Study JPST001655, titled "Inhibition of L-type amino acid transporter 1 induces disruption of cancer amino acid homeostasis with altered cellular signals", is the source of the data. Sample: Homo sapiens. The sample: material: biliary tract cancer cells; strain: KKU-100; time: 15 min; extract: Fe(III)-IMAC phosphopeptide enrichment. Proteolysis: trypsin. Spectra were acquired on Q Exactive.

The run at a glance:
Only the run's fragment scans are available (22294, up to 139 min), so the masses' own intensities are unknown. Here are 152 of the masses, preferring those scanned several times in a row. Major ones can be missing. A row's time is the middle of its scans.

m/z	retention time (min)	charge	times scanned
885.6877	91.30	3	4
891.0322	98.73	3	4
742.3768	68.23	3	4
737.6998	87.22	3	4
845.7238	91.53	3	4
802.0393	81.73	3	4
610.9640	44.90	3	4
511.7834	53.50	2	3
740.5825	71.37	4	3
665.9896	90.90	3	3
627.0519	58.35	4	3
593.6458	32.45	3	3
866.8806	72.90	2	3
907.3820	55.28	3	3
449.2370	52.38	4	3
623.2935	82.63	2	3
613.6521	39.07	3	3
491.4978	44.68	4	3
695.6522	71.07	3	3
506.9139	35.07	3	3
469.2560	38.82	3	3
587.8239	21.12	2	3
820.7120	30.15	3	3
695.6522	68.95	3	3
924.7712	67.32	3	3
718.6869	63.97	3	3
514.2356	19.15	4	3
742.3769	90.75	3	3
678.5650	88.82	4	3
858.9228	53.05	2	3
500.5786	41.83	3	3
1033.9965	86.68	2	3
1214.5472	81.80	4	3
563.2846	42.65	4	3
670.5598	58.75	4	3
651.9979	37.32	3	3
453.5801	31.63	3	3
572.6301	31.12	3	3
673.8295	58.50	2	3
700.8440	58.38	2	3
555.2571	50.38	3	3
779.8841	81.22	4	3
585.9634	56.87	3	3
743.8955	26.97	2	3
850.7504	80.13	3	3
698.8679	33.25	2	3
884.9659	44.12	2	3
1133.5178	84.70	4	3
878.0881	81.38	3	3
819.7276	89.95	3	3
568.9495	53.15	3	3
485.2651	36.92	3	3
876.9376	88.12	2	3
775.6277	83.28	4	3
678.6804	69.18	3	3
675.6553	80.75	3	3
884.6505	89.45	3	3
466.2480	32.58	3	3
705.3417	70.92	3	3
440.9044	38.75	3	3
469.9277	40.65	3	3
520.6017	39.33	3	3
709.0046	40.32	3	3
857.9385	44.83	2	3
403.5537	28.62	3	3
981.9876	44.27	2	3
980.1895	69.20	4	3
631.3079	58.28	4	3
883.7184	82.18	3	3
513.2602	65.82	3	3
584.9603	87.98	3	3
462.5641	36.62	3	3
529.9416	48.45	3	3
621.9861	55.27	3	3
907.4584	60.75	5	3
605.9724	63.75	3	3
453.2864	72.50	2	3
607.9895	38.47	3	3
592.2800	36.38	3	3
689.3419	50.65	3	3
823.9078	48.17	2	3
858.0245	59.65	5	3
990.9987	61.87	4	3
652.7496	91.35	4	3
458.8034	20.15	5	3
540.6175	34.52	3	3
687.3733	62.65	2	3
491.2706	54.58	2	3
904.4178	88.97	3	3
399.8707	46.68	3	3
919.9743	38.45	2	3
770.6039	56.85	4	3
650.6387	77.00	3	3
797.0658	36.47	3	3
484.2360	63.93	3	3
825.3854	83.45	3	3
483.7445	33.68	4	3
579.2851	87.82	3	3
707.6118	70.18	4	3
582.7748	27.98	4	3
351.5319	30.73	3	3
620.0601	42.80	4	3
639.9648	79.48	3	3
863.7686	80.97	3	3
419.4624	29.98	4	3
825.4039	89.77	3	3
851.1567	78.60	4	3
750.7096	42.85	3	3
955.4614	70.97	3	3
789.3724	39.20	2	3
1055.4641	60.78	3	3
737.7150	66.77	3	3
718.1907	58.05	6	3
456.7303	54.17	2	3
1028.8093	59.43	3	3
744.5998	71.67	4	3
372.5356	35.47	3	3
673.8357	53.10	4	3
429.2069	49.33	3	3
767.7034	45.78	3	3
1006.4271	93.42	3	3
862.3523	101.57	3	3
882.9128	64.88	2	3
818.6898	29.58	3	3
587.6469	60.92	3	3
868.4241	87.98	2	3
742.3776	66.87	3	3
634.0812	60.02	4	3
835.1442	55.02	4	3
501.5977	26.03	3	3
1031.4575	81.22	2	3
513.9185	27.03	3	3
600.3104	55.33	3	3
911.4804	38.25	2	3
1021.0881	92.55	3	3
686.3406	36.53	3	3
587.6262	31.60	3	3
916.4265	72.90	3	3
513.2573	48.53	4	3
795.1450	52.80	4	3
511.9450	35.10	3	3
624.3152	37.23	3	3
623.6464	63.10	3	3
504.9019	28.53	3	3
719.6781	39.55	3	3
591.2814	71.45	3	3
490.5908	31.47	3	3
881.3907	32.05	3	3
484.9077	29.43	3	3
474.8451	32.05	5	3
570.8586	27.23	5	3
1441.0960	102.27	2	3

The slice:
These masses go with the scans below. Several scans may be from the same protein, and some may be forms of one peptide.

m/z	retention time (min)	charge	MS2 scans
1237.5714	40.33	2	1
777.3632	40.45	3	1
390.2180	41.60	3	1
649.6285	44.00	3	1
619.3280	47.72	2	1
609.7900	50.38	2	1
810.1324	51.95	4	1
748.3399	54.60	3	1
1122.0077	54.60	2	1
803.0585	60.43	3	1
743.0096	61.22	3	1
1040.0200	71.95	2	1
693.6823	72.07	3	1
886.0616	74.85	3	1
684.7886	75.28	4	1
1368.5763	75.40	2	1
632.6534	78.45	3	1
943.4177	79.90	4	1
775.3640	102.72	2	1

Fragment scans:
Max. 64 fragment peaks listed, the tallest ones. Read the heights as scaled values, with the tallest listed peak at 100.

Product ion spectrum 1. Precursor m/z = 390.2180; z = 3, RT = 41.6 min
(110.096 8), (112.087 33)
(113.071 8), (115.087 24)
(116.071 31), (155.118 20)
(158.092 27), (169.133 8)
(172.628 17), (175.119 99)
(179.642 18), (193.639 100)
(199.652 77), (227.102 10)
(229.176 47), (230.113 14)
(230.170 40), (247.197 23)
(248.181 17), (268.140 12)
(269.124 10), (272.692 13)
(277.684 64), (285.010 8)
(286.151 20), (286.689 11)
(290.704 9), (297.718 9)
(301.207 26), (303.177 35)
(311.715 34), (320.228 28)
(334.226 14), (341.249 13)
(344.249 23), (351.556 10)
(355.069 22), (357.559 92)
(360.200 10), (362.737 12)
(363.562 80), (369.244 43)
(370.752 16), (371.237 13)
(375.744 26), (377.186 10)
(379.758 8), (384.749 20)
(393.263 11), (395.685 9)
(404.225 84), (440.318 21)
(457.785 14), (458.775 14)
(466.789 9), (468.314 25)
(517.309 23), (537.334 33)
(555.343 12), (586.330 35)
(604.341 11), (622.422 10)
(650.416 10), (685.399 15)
Rank 1: [TMT6plex]-RVS[Phospho]LTQR (confident)
Labelled peaks: y1 175.12, y2 303.18, y3 404.23, y4 517.31, b1^2 193.64, y1-17 158.09, y2-17 286.15, y5-98 586.33, y6-98 685.40, b2-17 468.31, b3-98^2 277.68, b4-98^2 334.23, b5-98^2 384.75, precursor-98^3 357.56, imm R-17 112.09, intact tag 230.17

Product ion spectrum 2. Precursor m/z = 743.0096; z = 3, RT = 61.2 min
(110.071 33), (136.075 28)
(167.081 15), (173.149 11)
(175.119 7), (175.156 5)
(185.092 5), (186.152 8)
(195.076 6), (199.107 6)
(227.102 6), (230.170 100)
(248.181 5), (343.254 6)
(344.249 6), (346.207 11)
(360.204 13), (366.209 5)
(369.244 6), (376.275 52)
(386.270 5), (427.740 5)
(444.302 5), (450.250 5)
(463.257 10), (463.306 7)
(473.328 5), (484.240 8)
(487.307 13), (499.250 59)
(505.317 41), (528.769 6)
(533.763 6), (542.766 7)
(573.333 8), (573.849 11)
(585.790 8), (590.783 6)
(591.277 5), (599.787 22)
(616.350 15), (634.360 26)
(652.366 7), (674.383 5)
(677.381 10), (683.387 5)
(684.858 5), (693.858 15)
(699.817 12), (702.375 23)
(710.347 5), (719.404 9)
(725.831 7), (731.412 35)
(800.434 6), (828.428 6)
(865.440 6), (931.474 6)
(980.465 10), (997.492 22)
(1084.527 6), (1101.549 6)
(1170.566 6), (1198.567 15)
Rank 1: [TMT6plex]-RFGEYN[Deamidated]S[Phospho]NMSPEEK[TMT6plex] (fairly confident)
Labelled peaks: y1 376.28, y2 505.32, y3 634.36, y4 731.41, y4^2 366.21, b1 386.27, b4 719.40, b4^2 360.20, b6 997.49, b6^2 499.25, y2-18 487.31, y3-18 616.35, y5-18 800.43, y6-18 931.47, b3-17 573.33, b4-17 702.38, b5-17 865.44, b6-17 980.47, b7-98^2 533.76, b8-98^2 590.78, b10-98^2 699.82, precursor-98^3 710.35, int. SP-18 167.08, int. SP 185.09, int. PE-28 199.11, int. PE 227.10, imm Y 136.08, intact tag 230.17

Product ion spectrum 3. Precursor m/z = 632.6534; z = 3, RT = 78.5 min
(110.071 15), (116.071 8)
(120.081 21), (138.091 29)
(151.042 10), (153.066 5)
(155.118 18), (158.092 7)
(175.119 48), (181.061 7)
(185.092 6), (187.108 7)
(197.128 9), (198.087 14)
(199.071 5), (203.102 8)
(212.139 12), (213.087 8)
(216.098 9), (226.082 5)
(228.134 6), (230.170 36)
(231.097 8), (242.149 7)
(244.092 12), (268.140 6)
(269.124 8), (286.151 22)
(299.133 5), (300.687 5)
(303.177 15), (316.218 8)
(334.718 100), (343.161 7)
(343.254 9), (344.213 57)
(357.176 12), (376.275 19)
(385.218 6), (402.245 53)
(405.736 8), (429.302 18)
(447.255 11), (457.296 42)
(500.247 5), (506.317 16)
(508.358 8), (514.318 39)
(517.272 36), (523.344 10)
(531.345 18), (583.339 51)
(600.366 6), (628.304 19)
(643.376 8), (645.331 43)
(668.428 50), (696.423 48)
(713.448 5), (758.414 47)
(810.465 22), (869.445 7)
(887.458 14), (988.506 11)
Rank 1: [TMT6plex]-NLGS[Phospho]INTELQDVQR (confident)
Labelled peaks: y1 175.12, y2 303.18, y3 402.25, y4 517.27, y5 645.33, y6 758.41, y7 887.46, y8 988.51, b1 344.21, b2 457.30, b3 514.32, y1-17 158.09, y2-17 286.15, y3-17 385.22, y4-17 500.25, y5-17 628.30, y7-18 869.45, b4-98 583.34, b5-98 696.42, b6-98 810.47, a1 316.22, a2 429.30, int. NT-18 198.09, int. TE-28 203.10, int. TE-18 213.09, int. NT 216.10, int. IN 228.13, int. TE 231.10, int. LQ 242.15, int. QD 244.09, int. QDV 343.16, int. LQD 357.18, intact tag 230.17

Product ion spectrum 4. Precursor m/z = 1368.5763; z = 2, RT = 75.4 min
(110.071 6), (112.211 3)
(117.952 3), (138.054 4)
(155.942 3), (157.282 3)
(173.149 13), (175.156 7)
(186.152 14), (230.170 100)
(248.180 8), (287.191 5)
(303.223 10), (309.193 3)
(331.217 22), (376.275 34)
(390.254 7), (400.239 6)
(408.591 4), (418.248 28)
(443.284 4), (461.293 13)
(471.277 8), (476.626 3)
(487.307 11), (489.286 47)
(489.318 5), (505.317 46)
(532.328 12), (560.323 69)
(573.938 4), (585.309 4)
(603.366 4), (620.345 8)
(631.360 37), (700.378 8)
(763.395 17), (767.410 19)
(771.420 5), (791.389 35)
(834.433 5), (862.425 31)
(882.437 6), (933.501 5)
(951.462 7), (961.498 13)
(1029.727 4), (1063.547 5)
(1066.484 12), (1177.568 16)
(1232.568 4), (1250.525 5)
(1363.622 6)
Rank 1: [TMT6plex]-TSAAAC[Carbamidomethyl]AVTDLS[Phospho]DDS[Phospho]DFDEK[TMT6plex] (fairly confident)
Labelled peaks: y1 376.28, y2 505.32, y3 620.35, y4 767.41, y5 882.44, b1 331.22, b2 418.25, b3 489.29, b4 560.32, b5 631.36, b6 791.39, b7 862.43, b8 961.50, b10 1177.57, y2-18 487.31, y6-98 951.46, y7-98 1066.48, b2-18 400.24, b3-18 471.28, a1 303.22, a2 390.25, a3 461.29, a4 532.33, a5 603.37, a6 763.40, a7 834.43, a8 933.50, intact tag 230.17

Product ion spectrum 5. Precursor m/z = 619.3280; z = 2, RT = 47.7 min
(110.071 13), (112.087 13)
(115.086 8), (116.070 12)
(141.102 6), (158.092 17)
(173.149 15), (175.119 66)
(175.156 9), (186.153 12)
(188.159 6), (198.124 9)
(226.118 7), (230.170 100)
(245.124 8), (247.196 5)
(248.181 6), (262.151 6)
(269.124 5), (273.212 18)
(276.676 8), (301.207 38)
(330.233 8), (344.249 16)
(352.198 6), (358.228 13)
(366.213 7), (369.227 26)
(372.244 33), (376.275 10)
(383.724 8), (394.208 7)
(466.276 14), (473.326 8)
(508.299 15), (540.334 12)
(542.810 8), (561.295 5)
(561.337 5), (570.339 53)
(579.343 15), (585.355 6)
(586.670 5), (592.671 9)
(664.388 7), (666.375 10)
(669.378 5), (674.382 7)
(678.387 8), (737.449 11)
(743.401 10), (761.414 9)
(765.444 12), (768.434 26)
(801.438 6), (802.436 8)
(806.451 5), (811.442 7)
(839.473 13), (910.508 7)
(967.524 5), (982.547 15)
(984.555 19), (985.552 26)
Rank 1: [TMT6plex]-AAPAGS[Phospho]VISR (confident)
Labelled peaks: y1 175.12, y2 262.15, b1 301.21, b2 372.24, b4 540.33, y1-17 158.09, y2-17 245.12, y8-98 768.43, y9-98 839.47, b5-18 579.34, b6-98 666.38, b7-98 765.44, a1 273.21, a2 344.25, precursor-98^2 570.34, int. PAG 226.12, imm R-17 112.09, intact tag 230.17

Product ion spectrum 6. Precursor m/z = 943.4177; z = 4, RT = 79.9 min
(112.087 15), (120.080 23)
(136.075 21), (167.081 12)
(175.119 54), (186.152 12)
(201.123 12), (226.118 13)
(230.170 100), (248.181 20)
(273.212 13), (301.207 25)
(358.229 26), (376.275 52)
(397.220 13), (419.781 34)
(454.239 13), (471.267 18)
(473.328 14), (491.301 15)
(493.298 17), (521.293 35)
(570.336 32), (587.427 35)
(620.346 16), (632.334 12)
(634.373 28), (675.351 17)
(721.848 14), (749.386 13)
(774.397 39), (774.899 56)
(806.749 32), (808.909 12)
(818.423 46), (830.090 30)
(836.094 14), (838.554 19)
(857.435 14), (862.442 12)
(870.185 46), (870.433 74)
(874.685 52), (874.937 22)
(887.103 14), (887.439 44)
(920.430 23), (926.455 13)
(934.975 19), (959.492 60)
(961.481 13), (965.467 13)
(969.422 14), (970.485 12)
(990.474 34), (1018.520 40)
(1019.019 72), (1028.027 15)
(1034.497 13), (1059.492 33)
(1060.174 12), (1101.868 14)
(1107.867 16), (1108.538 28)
Rank 1: [TMT6plex]-AGYLS[Phospho]DGDS[Phospho]PERPAGPPS[Phospho]PTSFRPYEVGPAAR (fairly confident)
Labelled peaks: y1 175.12, y5 471.27, y6 570.34, y8 862.44, y9 959.49, y12^2 675.35, y14^2 774.40, b1 301.21, b2 358.23, b3 521.29, b4 634.37, y4-17 397.22, y5-17 454.24, y15-98^2 808.91, y16-98^2 857.44, y20-98^2 1018.52, b6-98 818.42, b8-98 990.47, a1 273.21, a3 493.30, int. PAG 226.12, imm R-17 112.09, imm F 120.08, imm Y 136.08, intact tag 230.17, y14^2 isotope 774.90, y20-98^2 isotope 1019.02

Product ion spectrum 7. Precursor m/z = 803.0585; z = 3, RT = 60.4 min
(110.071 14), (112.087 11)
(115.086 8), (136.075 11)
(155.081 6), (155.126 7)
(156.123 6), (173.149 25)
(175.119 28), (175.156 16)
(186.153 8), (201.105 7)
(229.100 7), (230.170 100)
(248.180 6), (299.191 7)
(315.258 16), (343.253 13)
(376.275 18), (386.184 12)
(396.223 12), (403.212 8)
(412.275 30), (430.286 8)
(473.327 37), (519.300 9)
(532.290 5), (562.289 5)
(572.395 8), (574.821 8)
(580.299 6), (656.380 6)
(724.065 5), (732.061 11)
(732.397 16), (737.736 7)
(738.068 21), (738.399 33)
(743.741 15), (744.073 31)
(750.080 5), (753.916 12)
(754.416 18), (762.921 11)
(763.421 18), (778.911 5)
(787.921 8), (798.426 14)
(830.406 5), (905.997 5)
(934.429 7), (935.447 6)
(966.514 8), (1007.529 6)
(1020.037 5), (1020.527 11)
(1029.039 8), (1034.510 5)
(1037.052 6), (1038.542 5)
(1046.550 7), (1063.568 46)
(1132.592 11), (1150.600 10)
Rank 1: [TMT6plex]-IS[Phospho]PEERRS[Phospho]PPAPGLQPMR (fairly confident)
Labelled peaks: y1 175.12, y3 403.21, y7 798.43, y9 966.51, y10 1063.57, y10^2 532.29, b1 343.25, y3-17 386.18, y10-17 1046.55, y11-98 1132.59, b2-98 412.28, b7-18^2 580.30, a1 315.26, int. PGLQ 396.22, imm R-17 112.09, intact tag 230.17

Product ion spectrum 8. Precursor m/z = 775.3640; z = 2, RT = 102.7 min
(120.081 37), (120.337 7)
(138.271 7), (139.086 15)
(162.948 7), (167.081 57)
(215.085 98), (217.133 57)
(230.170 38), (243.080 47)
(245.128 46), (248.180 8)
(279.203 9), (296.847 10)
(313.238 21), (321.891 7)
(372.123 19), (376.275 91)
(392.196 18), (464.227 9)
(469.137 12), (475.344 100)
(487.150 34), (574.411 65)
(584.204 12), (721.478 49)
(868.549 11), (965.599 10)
Rank 1: [Acetyl]-S[Phospho]MEDPFFVVK[TMT6plex] (confident)
Labelled peaks: y1 376.28, y2 475.34, y3 574.41, y4 721.48, y5 868.55, y6 965.60, b2-98 243.08, b3-98 372.12, b4-98 487.15, b5-98 584.20, int. PF-28 217.13, int. PF 245.13, int. PFF 392.20, imm F 120.08, intact tag 230.17

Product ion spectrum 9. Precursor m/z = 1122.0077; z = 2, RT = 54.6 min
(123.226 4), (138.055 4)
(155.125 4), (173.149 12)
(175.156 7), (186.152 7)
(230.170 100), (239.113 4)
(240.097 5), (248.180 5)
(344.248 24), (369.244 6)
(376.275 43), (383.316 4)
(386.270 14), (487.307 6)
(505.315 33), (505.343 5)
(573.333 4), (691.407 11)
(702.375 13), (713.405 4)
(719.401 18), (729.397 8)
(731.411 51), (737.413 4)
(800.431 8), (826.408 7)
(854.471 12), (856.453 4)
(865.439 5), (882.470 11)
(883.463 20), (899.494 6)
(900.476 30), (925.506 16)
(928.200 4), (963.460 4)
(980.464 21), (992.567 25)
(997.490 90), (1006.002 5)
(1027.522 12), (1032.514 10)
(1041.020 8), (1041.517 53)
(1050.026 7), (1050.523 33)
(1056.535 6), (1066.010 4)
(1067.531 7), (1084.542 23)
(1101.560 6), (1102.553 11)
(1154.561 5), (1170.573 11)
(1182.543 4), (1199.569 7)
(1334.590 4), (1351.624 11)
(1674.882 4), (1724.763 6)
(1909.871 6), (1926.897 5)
Compared with scan 2, this peptide measures about 15.99 Da heavier. The peaks in common include scan 2's b1, b4, b6, y1, y2 and y4.
Rank 1: [TMT6plex]-RFGEYN[Deamidated]S[Phospho]NM[Oxidation]SPEEK[TMT6plex] (fairly confident)
Labelled peaks: y1 376.28, y2 505.32, y4 731.41, b1 386.27, b4 719.40, b5 882.47, b6 997.49, y2-18 487.31, y4-18 713.41, y5-18 800.43, b3-17 573.33, b4-17 702.38, b5-17 865.44, b6-17 980.46, a2 505.34, a4 691.41, a5 854.47, intact tag 230.17

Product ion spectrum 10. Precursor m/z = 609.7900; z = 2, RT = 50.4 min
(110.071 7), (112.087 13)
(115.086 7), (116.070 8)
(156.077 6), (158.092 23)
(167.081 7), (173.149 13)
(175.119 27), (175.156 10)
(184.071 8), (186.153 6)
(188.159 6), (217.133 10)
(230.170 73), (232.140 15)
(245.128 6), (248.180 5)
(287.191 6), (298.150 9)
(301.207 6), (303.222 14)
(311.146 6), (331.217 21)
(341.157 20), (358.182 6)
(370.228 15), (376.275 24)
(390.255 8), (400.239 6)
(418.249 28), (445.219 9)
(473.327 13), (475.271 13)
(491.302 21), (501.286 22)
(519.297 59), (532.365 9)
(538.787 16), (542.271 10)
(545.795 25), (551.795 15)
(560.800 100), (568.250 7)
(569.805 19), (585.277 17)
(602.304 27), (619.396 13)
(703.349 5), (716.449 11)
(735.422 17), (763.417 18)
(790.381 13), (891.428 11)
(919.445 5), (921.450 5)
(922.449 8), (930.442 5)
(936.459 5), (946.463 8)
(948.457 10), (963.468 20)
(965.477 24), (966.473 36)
Rank 1: [TMT6plex]-TSTPFGS[Phospho]GR (confident)
Labelled peaks: y1 175.12, y2 232.14, b1 331.22, b2 418.25, b3 519.30, b5 763.42, y1-17 158.09, y4-98 358.18, y6-98 602.30, y7-98 703.35, y8-98 790.38, b2-18 400.24, b3-18 501.29, a1 303.22, a2 390.26, a3 491.30, a5 735.42, precursor-98^2 560.80, int. PF-28 217.13, int. PF 245.13, imm R-17 112.09, intact tag 230.17

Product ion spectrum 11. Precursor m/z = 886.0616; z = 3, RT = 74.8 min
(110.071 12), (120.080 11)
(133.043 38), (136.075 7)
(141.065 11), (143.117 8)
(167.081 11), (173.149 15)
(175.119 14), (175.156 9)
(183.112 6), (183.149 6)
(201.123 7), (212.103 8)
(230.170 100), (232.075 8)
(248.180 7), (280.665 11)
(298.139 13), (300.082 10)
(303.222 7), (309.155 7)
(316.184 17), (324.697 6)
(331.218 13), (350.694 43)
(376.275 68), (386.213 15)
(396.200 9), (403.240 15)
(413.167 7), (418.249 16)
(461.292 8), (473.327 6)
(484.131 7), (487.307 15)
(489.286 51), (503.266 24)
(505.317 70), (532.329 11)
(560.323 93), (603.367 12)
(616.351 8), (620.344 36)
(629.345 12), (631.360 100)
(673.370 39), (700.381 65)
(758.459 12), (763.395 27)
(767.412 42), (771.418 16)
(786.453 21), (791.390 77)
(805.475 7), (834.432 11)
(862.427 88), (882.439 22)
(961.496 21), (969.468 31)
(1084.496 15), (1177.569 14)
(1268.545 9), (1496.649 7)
Compared with scan 4, the neutral mass is about 79.98 Da lighter. Recurring here: scan 4's b7, b8, b10, y1, y2, y3, y4 and y5.
Rank 1: [TMT6plex]-TSAAAC[Carbamidomethyl]AVTDLS[Phospho]DDSDFDEK[TMT6plex] (confident)
Labelled peaks: y1 376.28, y2 505.32, y3 620.34, y4 767.41, y5 882.44, y6 969.47, y7 1084.50, b1 331.22, b2 418.25, b3 489.29, b4 560.32, b5 631.36, b6 791.39, b7 862.43, b8 961.50, b10 1177.57, y2-18 487.31, y9-98 1268.55, y11-98 1496.65, a1 303.22, a3 461.29, a4 532.33, a5 603.37, a6 763.40, a7 834.43, int. VT-18 183.11, int. VT 201.12, int. AC[Carbamidomethyl] 232.08, imm F 120.08, imm C(cam) 133.04, intact tag 230.17

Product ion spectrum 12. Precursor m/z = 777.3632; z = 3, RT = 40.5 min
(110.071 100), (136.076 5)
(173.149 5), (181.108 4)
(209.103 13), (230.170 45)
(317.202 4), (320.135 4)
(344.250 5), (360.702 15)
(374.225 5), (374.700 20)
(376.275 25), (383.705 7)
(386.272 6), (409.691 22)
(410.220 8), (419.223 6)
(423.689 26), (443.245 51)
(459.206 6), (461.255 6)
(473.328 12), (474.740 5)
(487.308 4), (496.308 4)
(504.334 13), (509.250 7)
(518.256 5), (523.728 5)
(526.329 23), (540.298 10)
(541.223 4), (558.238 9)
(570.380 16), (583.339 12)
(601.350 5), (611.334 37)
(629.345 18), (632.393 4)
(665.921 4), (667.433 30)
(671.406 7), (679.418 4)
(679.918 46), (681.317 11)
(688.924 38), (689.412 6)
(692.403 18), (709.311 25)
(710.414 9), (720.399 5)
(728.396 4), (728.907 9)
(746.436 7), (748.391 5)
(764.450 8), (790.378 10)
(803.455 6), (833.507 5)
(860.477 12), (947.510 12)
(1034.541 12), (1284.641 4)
Rank 1: [TMT6plex]-SGS[Phospho]PAHAESYSSGGGGQQK[TMT6plex] (confident)
Labelled peaks: y1 376.28, y2 504.33, y3 632.39, y4 689.41, y5 746.44, y6 803.46, y7 860.48, y8 947.51, y9 1034.54, y11 1284.64, b1 317.20, b2 374.23, b3 541.22, b5 709.31, b6^2 423.69, b7^2 459.21, b8^2 523.73, y2-17 487.31, y4-18 671.41, b3-98 443.25, b4-98 540.30, b5-98 611.33, b6-98 748.39, b6-98^2 374.70, b7-98^2 410.22, b8-98^2 474.74, b9-98^2 518.26, b9-18^2 558.24, a5 681.32, int. AH-28 181.11, int. AH 209.10, imm H 110.07, imm Y 136.08, intact tag 230.17

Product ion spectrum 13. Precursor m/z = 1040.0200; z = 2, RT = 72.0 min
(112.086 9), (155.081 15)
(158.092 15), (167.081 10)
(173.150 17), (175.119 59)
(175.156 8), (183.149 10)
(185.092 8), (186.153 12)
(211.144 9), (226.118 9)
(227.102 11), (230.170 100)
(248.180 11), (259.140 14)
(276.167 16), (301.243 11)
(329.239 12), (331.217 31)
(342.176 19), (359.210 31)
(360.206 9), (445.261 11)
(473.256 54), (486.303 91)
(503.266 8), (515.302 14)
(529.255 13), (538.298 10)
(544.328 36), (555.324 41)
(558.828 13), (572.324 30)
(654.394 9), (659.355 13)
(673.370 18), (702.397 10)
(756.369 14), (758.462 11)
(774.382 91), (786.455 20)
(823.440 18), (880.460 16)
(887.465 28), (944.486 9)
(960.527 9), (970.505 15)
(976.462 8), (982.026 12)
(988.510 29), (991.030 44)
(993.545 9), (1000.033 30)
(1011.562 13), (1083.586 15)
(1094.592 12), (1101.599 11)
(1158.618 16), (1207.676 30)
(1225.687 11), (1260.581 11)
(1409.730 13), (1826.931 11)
Rank 1: [TMT6plex]-ENVSDLTLGPGNS[Phospho]PITR (confident)
Labelled peaks: y1 175.12, y2 276.17, y4 486.30, b1 359.21, b2 473.26, b3 572.32, b4 659.36, b5 774.38, b6 887.47, b7 988.51, b8 1101.60, b9 1158.62, y1-17 158.09, y2-17 259.14, y5-98 555.32, y8-98 823.44, y9-98 880.46, y10-98 993.55, y11-98 1094.59, y12-98 1207.68, b5-18 756.37, b7-18 970.51, b8-18 1083.59, a1 331.22, a2 445.26, a3 544.33, precursor-98^2 991.03, int. GP 155.08, int. PI-28 183.15, int. PI 211.14, imm R-17 112.09, intact tag 230.17

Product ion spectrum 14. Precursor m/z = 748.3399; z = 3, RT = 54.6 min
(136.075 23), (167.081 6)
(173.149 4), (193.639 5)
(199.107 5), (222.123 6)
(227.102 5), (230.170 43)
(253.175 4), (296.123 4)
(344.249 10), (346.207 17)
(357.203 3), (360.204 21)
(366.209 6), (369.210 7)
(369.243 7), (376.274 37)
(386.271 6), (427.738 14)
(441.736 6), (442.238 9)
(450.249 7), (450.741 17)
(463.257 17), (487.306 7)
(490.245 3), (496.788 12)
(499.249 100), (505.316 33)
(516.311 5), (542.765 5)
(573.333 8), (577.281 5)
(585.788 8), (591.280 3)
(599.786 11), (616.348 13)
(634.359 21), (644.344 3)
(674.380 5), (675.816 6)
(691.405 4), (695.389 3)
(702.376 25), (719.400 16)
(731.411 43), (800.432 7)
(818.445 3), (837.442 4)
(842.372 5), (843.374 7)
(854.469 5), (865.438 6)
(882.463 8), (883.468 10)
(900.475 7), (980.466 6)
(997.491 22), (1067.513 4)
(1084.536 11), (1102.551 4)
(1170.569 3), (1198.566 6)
Same neutral mass as scan 9, at another charge and at about the same time. Shared peaks include scan 9's b1, b4, b5, b6, y1, y2 and y4.
Rank 1: [TMT6plex]-RFGEYN[Deamidated]S[Phospho]NM[Oxidation]SPEEK[TMT6plex] (fairly confident)
Labelled peaks: y1 376.27, y2 505.32, y3 634.36, y4 731.41, y4^2 366.21, y5 818.45, b1 386.27, b1^2 193.64, b4 719.40, b4^2 360.20, b5 882.46, b5^2 441.74, b6 997.49, b6^2 499.25, y2-18 487.31, y3-18 616.35, y4-18^2 357.20, y5-18 800.43, b2-17 516.31, b3-17 573.33, b4-17 702.38, b5-17 865.44, b6-17 980.47, b6-18^2 490.25, a4 691.41, a5 854.47, int. PE-28 199.11, int. PE 227.10, imm Y 136.08, intact tag 230.17

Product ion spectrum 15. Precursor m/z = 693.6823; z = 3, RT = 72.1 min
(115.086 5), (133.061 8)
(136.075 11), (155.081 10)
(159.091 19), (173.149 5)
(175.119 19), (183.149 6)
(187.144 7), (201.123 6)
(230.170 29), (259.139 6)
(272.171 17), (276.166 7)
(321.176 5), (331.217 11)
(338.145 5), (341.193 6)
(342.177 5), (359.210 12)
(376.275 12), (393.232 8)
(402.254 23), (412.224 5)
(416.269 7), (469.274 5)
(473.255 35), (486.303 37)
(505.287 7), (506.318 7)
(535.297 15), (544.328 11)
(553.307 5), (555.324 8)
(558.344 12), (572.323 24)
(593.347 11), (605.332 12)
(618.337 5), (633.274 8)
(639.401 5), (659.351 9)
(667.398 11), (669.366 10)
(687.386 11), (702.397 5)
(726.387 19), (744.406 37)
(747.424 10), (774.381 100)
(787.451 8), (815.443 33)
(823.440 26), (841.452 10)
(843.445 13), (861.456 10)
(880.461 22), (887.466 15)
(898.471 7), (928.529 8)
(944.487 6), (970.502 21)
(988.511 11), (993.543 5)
Same neutral mass as scan 13, in a different charge state and at about the same time. Shared peaks include that scan's b3, b4, b5, b6, b7, y1, y2 and y4.
Rank 1: [TMT6plex]-ENVSDLTLGPGNS[Phospho]PITR (confident)
Labelled peaks: y1 175.12, y2 276.17, y4 486.30, b1 359.21, b2 473.26, b3 572.32, b4 659.35, b5 774.38, b6 887.47, b7 988.51, y2-17 259.14, y4-17 469.27, y5-98 555.32, y6-98 669.37, y7-98 726.39, y8-98 823.44, y8-98^2 412.22, y9-98 880.46, y10-98 993.54, b7-18 970.50, a1 331.22, a3 544.33, int. GP 155.08, intact tag 230.17

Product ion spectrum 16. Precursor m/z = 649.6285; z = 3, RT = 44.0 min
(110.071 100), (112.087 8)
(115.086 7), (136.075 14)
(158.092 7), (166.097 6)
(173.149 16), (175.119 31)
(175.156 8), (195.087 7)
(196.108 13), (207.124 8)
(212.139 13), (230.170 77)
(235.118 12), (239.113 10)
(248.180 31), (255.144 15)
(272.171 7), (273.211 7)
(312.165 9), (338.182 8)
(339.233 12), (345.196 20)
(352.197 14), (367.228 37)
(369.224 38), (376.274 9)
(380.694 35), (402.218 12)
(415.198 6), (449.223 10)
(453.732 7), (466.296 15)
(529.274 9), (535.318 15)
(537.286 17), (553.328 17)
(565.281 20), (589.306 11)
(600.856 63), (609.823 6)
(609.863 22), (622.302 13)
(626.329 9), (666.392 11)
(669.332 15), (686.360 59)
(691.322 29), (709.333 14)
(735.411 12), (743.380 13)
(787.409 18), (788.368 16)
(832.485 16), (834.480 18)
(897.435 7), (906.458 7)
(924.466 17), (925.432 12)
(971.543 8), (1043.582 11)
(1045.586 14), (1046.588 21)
Rank 1: [TMT6plex]-DGYGS[Phospho]PHHTPPYGPR (fairly confident)
Labelled peaks: y1 175.12, y2 272.17, y5 589.31, y6 686.36, y7 787.41, y8 924.47, b1 345.20, b2 402.22, b3 565.28, b4 622.30, y1-17 158.09, y2-17 255.14, y3-17 312.17, y6-17 669.33, y8-18 906.46, y8-18^2 453.73, b5-98 691.32, b6-98 788.37, b7-98 925.43, a3 537.29, int. PPYG 415.20, imm H 110.07, imm R-17 112.09, imm Y 136.08, intact tag 230.17

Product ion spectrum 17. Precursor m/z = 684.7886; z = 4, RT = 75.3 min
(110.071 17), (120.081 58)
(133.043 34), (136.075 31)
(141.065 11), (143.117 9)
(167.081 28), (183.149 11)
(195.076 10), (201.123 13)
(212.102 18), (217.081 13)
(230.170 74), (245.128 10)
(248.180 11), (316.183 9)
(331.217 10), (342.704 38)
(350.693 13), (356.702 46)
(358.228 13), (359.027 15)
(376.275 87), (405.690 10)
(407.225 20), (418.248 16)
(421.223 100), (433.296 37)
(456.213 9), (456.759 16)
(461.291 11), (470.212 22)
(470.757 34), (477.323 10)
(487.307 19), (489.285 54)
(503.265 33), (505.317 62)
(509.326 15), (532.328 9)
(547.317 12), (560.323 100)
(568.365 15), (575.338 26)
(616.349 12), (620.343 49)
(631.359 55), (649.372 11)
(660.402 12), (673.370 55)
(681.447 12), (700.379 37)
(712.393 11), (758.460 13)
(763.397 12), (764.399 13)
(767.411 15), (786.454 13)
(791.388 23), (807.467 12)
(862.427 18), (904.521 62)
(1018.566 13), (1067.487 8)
Rank 1: [TMT6plex]-TSAAAC[Carbamidomethyl]AVT[Phospho]DLS[Phospho]DDSDFDEK[TMT6plex] (tentative); else [TMT6plex]-TSAAAC[Carbamidomethyl]AVT[Phospho]DLSDDS[Phospho]DFDEK[TMT6plex] (doubtful); else [TMT6plex]-TSAAAC[Carbamidomethyl]AVTDLS[Phospho]DDS[Phospho]DFDEK[TMT6plex] (doubtful)
Labelled peaks for the leading candidate: y1 376.28, y2 505.32, y3 620.34, y4 767.41, b1 331.22, b2 418.25, b3 489.29, b4 560.32, b5 631.36, b6 791.39, b7 862.43, y2-18 487.31, a3 461.29, a4 532.33, a6 763.40, imm F 120.08, imm C(cam) 133.04, intact tag 230.17

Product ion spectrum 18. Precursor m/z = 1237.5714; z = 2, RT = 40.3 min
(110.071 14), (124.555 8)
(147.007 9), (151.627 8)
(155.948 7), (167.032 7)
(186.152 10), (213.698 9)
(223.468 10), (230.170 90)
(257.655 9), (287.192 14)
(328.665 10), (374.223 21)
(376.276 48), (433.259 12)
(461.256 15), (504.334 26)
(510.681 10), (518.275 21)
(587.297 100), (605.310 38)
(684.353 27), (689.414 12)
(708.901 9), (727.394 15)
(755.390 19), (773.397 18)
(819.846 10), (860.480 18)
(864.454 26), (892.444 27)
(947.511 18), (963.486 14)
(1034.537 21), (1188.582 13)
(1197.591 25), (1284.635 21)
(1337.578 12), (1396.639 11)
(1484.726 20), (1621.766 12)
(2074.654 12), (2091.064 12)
Against scan 12, the neutral mass is about 144.06 Da heavier. Recurring here: scan 12's y1, y2, y4, y7, y8, y9 and y11. Moved by the same mass: that scan's b1 to 461.26 (b3 here), b2 to 518.28 (b4 here).
Rank 1: [TMT6plex]-GSSGS[Phospho]PAHAESYSSGGGGQQK[TMT6plex] (confident)
Labelled peaks: y1 376.28, y2 504.33, y4 689.41, y7 860.48, y8 947.51, y9 1034.54, y10 1197.59, y11 1284.64, y13 1484.73, y14 1621.77, b1 287.19, b2 374.22, b3 461.26, b4 518.28, y12-17 1396.64, b5-98 587.30, b6-98 684.35, b7-98 755.39, b8-98 892.44, b9-98 963.49, a3 433.26, precursor-98^2 1188.58, imm H 110.07, intact tag 230.17

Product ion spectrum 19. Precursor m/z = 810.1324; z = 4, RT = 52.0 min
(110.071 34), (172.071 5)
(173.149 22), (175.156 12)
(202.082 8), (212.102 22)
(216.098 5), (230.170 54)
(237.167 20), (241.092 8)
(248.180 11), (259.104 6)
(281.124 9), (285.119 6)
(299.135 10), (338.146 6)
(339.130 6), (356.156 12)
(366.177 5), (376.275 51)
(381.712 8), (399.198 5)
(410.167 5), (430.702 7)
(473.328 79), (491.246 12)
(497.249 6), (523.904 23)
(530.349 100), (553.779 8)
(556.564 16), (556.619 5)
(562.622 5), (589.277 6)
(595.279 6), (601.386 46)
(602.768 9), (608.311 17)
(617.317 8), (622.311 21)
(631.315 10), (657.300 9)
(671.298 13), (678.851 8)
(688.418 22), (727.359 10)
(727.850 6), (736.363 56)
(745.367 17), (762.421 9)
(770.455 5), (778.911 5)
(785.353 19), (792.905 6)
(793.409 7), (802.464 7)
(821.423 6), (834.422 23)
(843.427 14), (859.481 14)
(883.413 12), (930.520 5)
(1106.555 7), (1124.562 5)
Rank 1: [TMT6plex]-S[Phospho]RSHT[Phospho]SEGAHLDITPNSGAAGNSAGPK[TMT6plex] (doubtful); else [TMT6plex]-S[Phospho]RS[Phospho]HTSEGAHLDITPNSGAAGNSAGPK[TMT6plex] (doubtful); else [TMT6plex]-SRS[Phospho]HT[Phospho]SEGAHLDITPNSGAAGNSAGPK[TMT6plex] (doubtful)
Labelled peaks for the leading candidate: y1 376.28, y2 473.33, y2^2 237.17, y3 530.35, y4 601.39, y5 688.42, y6 802.46, y7 859.48, y8 930.52, y13^2 678.85, y16^2 843.43, b12^3 556.56, y16-18^2 834.42, b5-98^2 430.70, b9-98^2 602.77, b10-98^2 671.30, b12-98^2 785.35, int. GN 172.07, int. NS 202.08, int. PN 212.10, int. SGA 216.10, int. NSG-18 241.09, int. NSG 259.10, int. PNS-18 281.12, int. PNS 299.14, int. PNSG 356.16, int. HLD 366.18, imm H 110.07, intact tag 230.17

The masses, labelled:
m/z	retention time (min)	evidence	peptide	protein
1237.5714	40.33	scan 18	[TMT6plex]-GSSGS[Phospho]PAHAESYSSGGGGQQK[TMT6plex]	FOSL2
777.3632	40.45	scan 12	[TMT6plex]-SGS[Phospho]PAHAESYSSGGGGQQK[TMT6plex]	FOSL2
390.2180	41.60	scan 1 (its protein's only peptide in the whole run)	[TMT6plex]-RVS[Phospho]LTQR	PPP1R16A (rests on one peptide)
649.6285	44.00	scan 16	[TMT6plex]-DGYGS[Phospho]PHHTPPYGPR	MPLKIP
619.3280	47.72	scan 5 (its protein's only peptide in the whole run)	[TMT6plex]-AAPAGS[Phospho]VISR	SYDE1 (rests on one peptide)
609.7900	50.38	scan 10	[TMT6plex]-TSTPFGS[Phospho]GR	MPLKIP
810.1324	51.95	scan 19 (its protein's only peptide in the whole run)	[TMT6plex]-S[Phospho]RSHT[Phospho]SEGAHLDITPNSGAAGNSAGPK[TMT6plex] (site uncertain)	NDRG1 (rests on one peptide)
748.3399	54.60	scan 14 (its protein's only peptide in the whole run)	[TMT6plex]-RFGEYN[Deamidated]S[Phospho]NM[Oxidation]SPEEK[TMT6plex]	NOP14 (rests on one peptide)
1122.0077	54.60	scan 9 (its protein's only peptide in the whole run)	[TMT6plex]-RFGEYN[Deamidated]S[Phospho]NM[Oxidation]SPEEK[TMT6plex]	NOP14 (rests on one peptide)
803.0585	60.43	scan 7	[TMT6plex]-IS[Phospho]PEERRS[Phospho]PPAPGLQPMR	FOSL2
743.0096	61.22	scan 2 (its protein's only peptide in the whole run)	[TMT6plex]-RFGEYN[Deamidated]S[Phospho]NMSPEEK[TMT6plex]	NOP14 (rests on one peptide)
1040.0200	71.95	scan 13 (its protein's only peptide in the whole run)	[TMT6plex]-ENVSDLTLGPGNS[Phospho]PITR	AMMECR1L (rests on one peptide)
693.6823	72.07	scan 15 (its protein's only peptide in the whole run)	[TMT6plex]-ENVSDLTLGPGNS[Phospho]PITR	AMMECR1L (rests on one peptide)
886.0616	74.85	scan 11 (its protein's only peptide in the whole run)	[TMT6plex]-TSAAAC[Carbamidomethyl]AVTDLS[Phospho]DDSDFDEK[TMT6plex]	UTP3 (rests on one peptide)
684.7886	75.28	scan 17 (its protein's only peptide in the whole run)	[TMT6plex]-TSAAAC[Carbamidomethyl]AVT[Phospho]DLS[Phospho]DDSDFDEK[TMT6plex] (site uncertain)	UTP3 (rests on one peptide)
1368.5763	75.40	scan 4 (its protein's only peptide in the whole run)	[TMT6plex]-TSAAAC[Carbamidomethyl]AVTDLS[Phospho]DDS[Phospho]DFDEK[TMT6plex]	UTP3 (rests on one peptide)
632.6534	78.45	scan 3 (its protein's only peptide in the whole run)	[TMT6plex]-NLGS[Phospho]INTELQDVQR	SEC22B (rests on one peptide)
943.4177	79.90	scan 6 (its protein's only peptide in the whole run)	[TMT6plex]-AGYLS[Phospho]DGDS[Phospho]PERPAGPPS[Phospho]PTSFRPYEVGPAAR	SYDE1 (rests on one peptide)
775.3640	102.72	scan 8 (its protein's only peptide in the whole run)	[Acetyl]-S[Phospho]MEDPFFVVK[TMT6plex]	STX6 (rests on one peptide)

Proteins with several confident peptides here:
- Scans 5 and 6: 2 peptides of Rho GTPase-activating protein SYDE1 (SYDE1, Q6ZW31). These scans cover residues 194-203 and 227-258 of its 735 residues.
- Scans 7, 12 and 18: 3 peptides of Fos-related antigen 2 (FOSL2, P15408). These scans cover residues 15-35 and 193-210 of its 326 residues.
- Scans 10 and 16: 2 peptides of M-phase-specific PLK1-interacting protein (MPLKIP, Q8TAP9). These scans cover residues 43-57 and 118-126 of its 179 residues.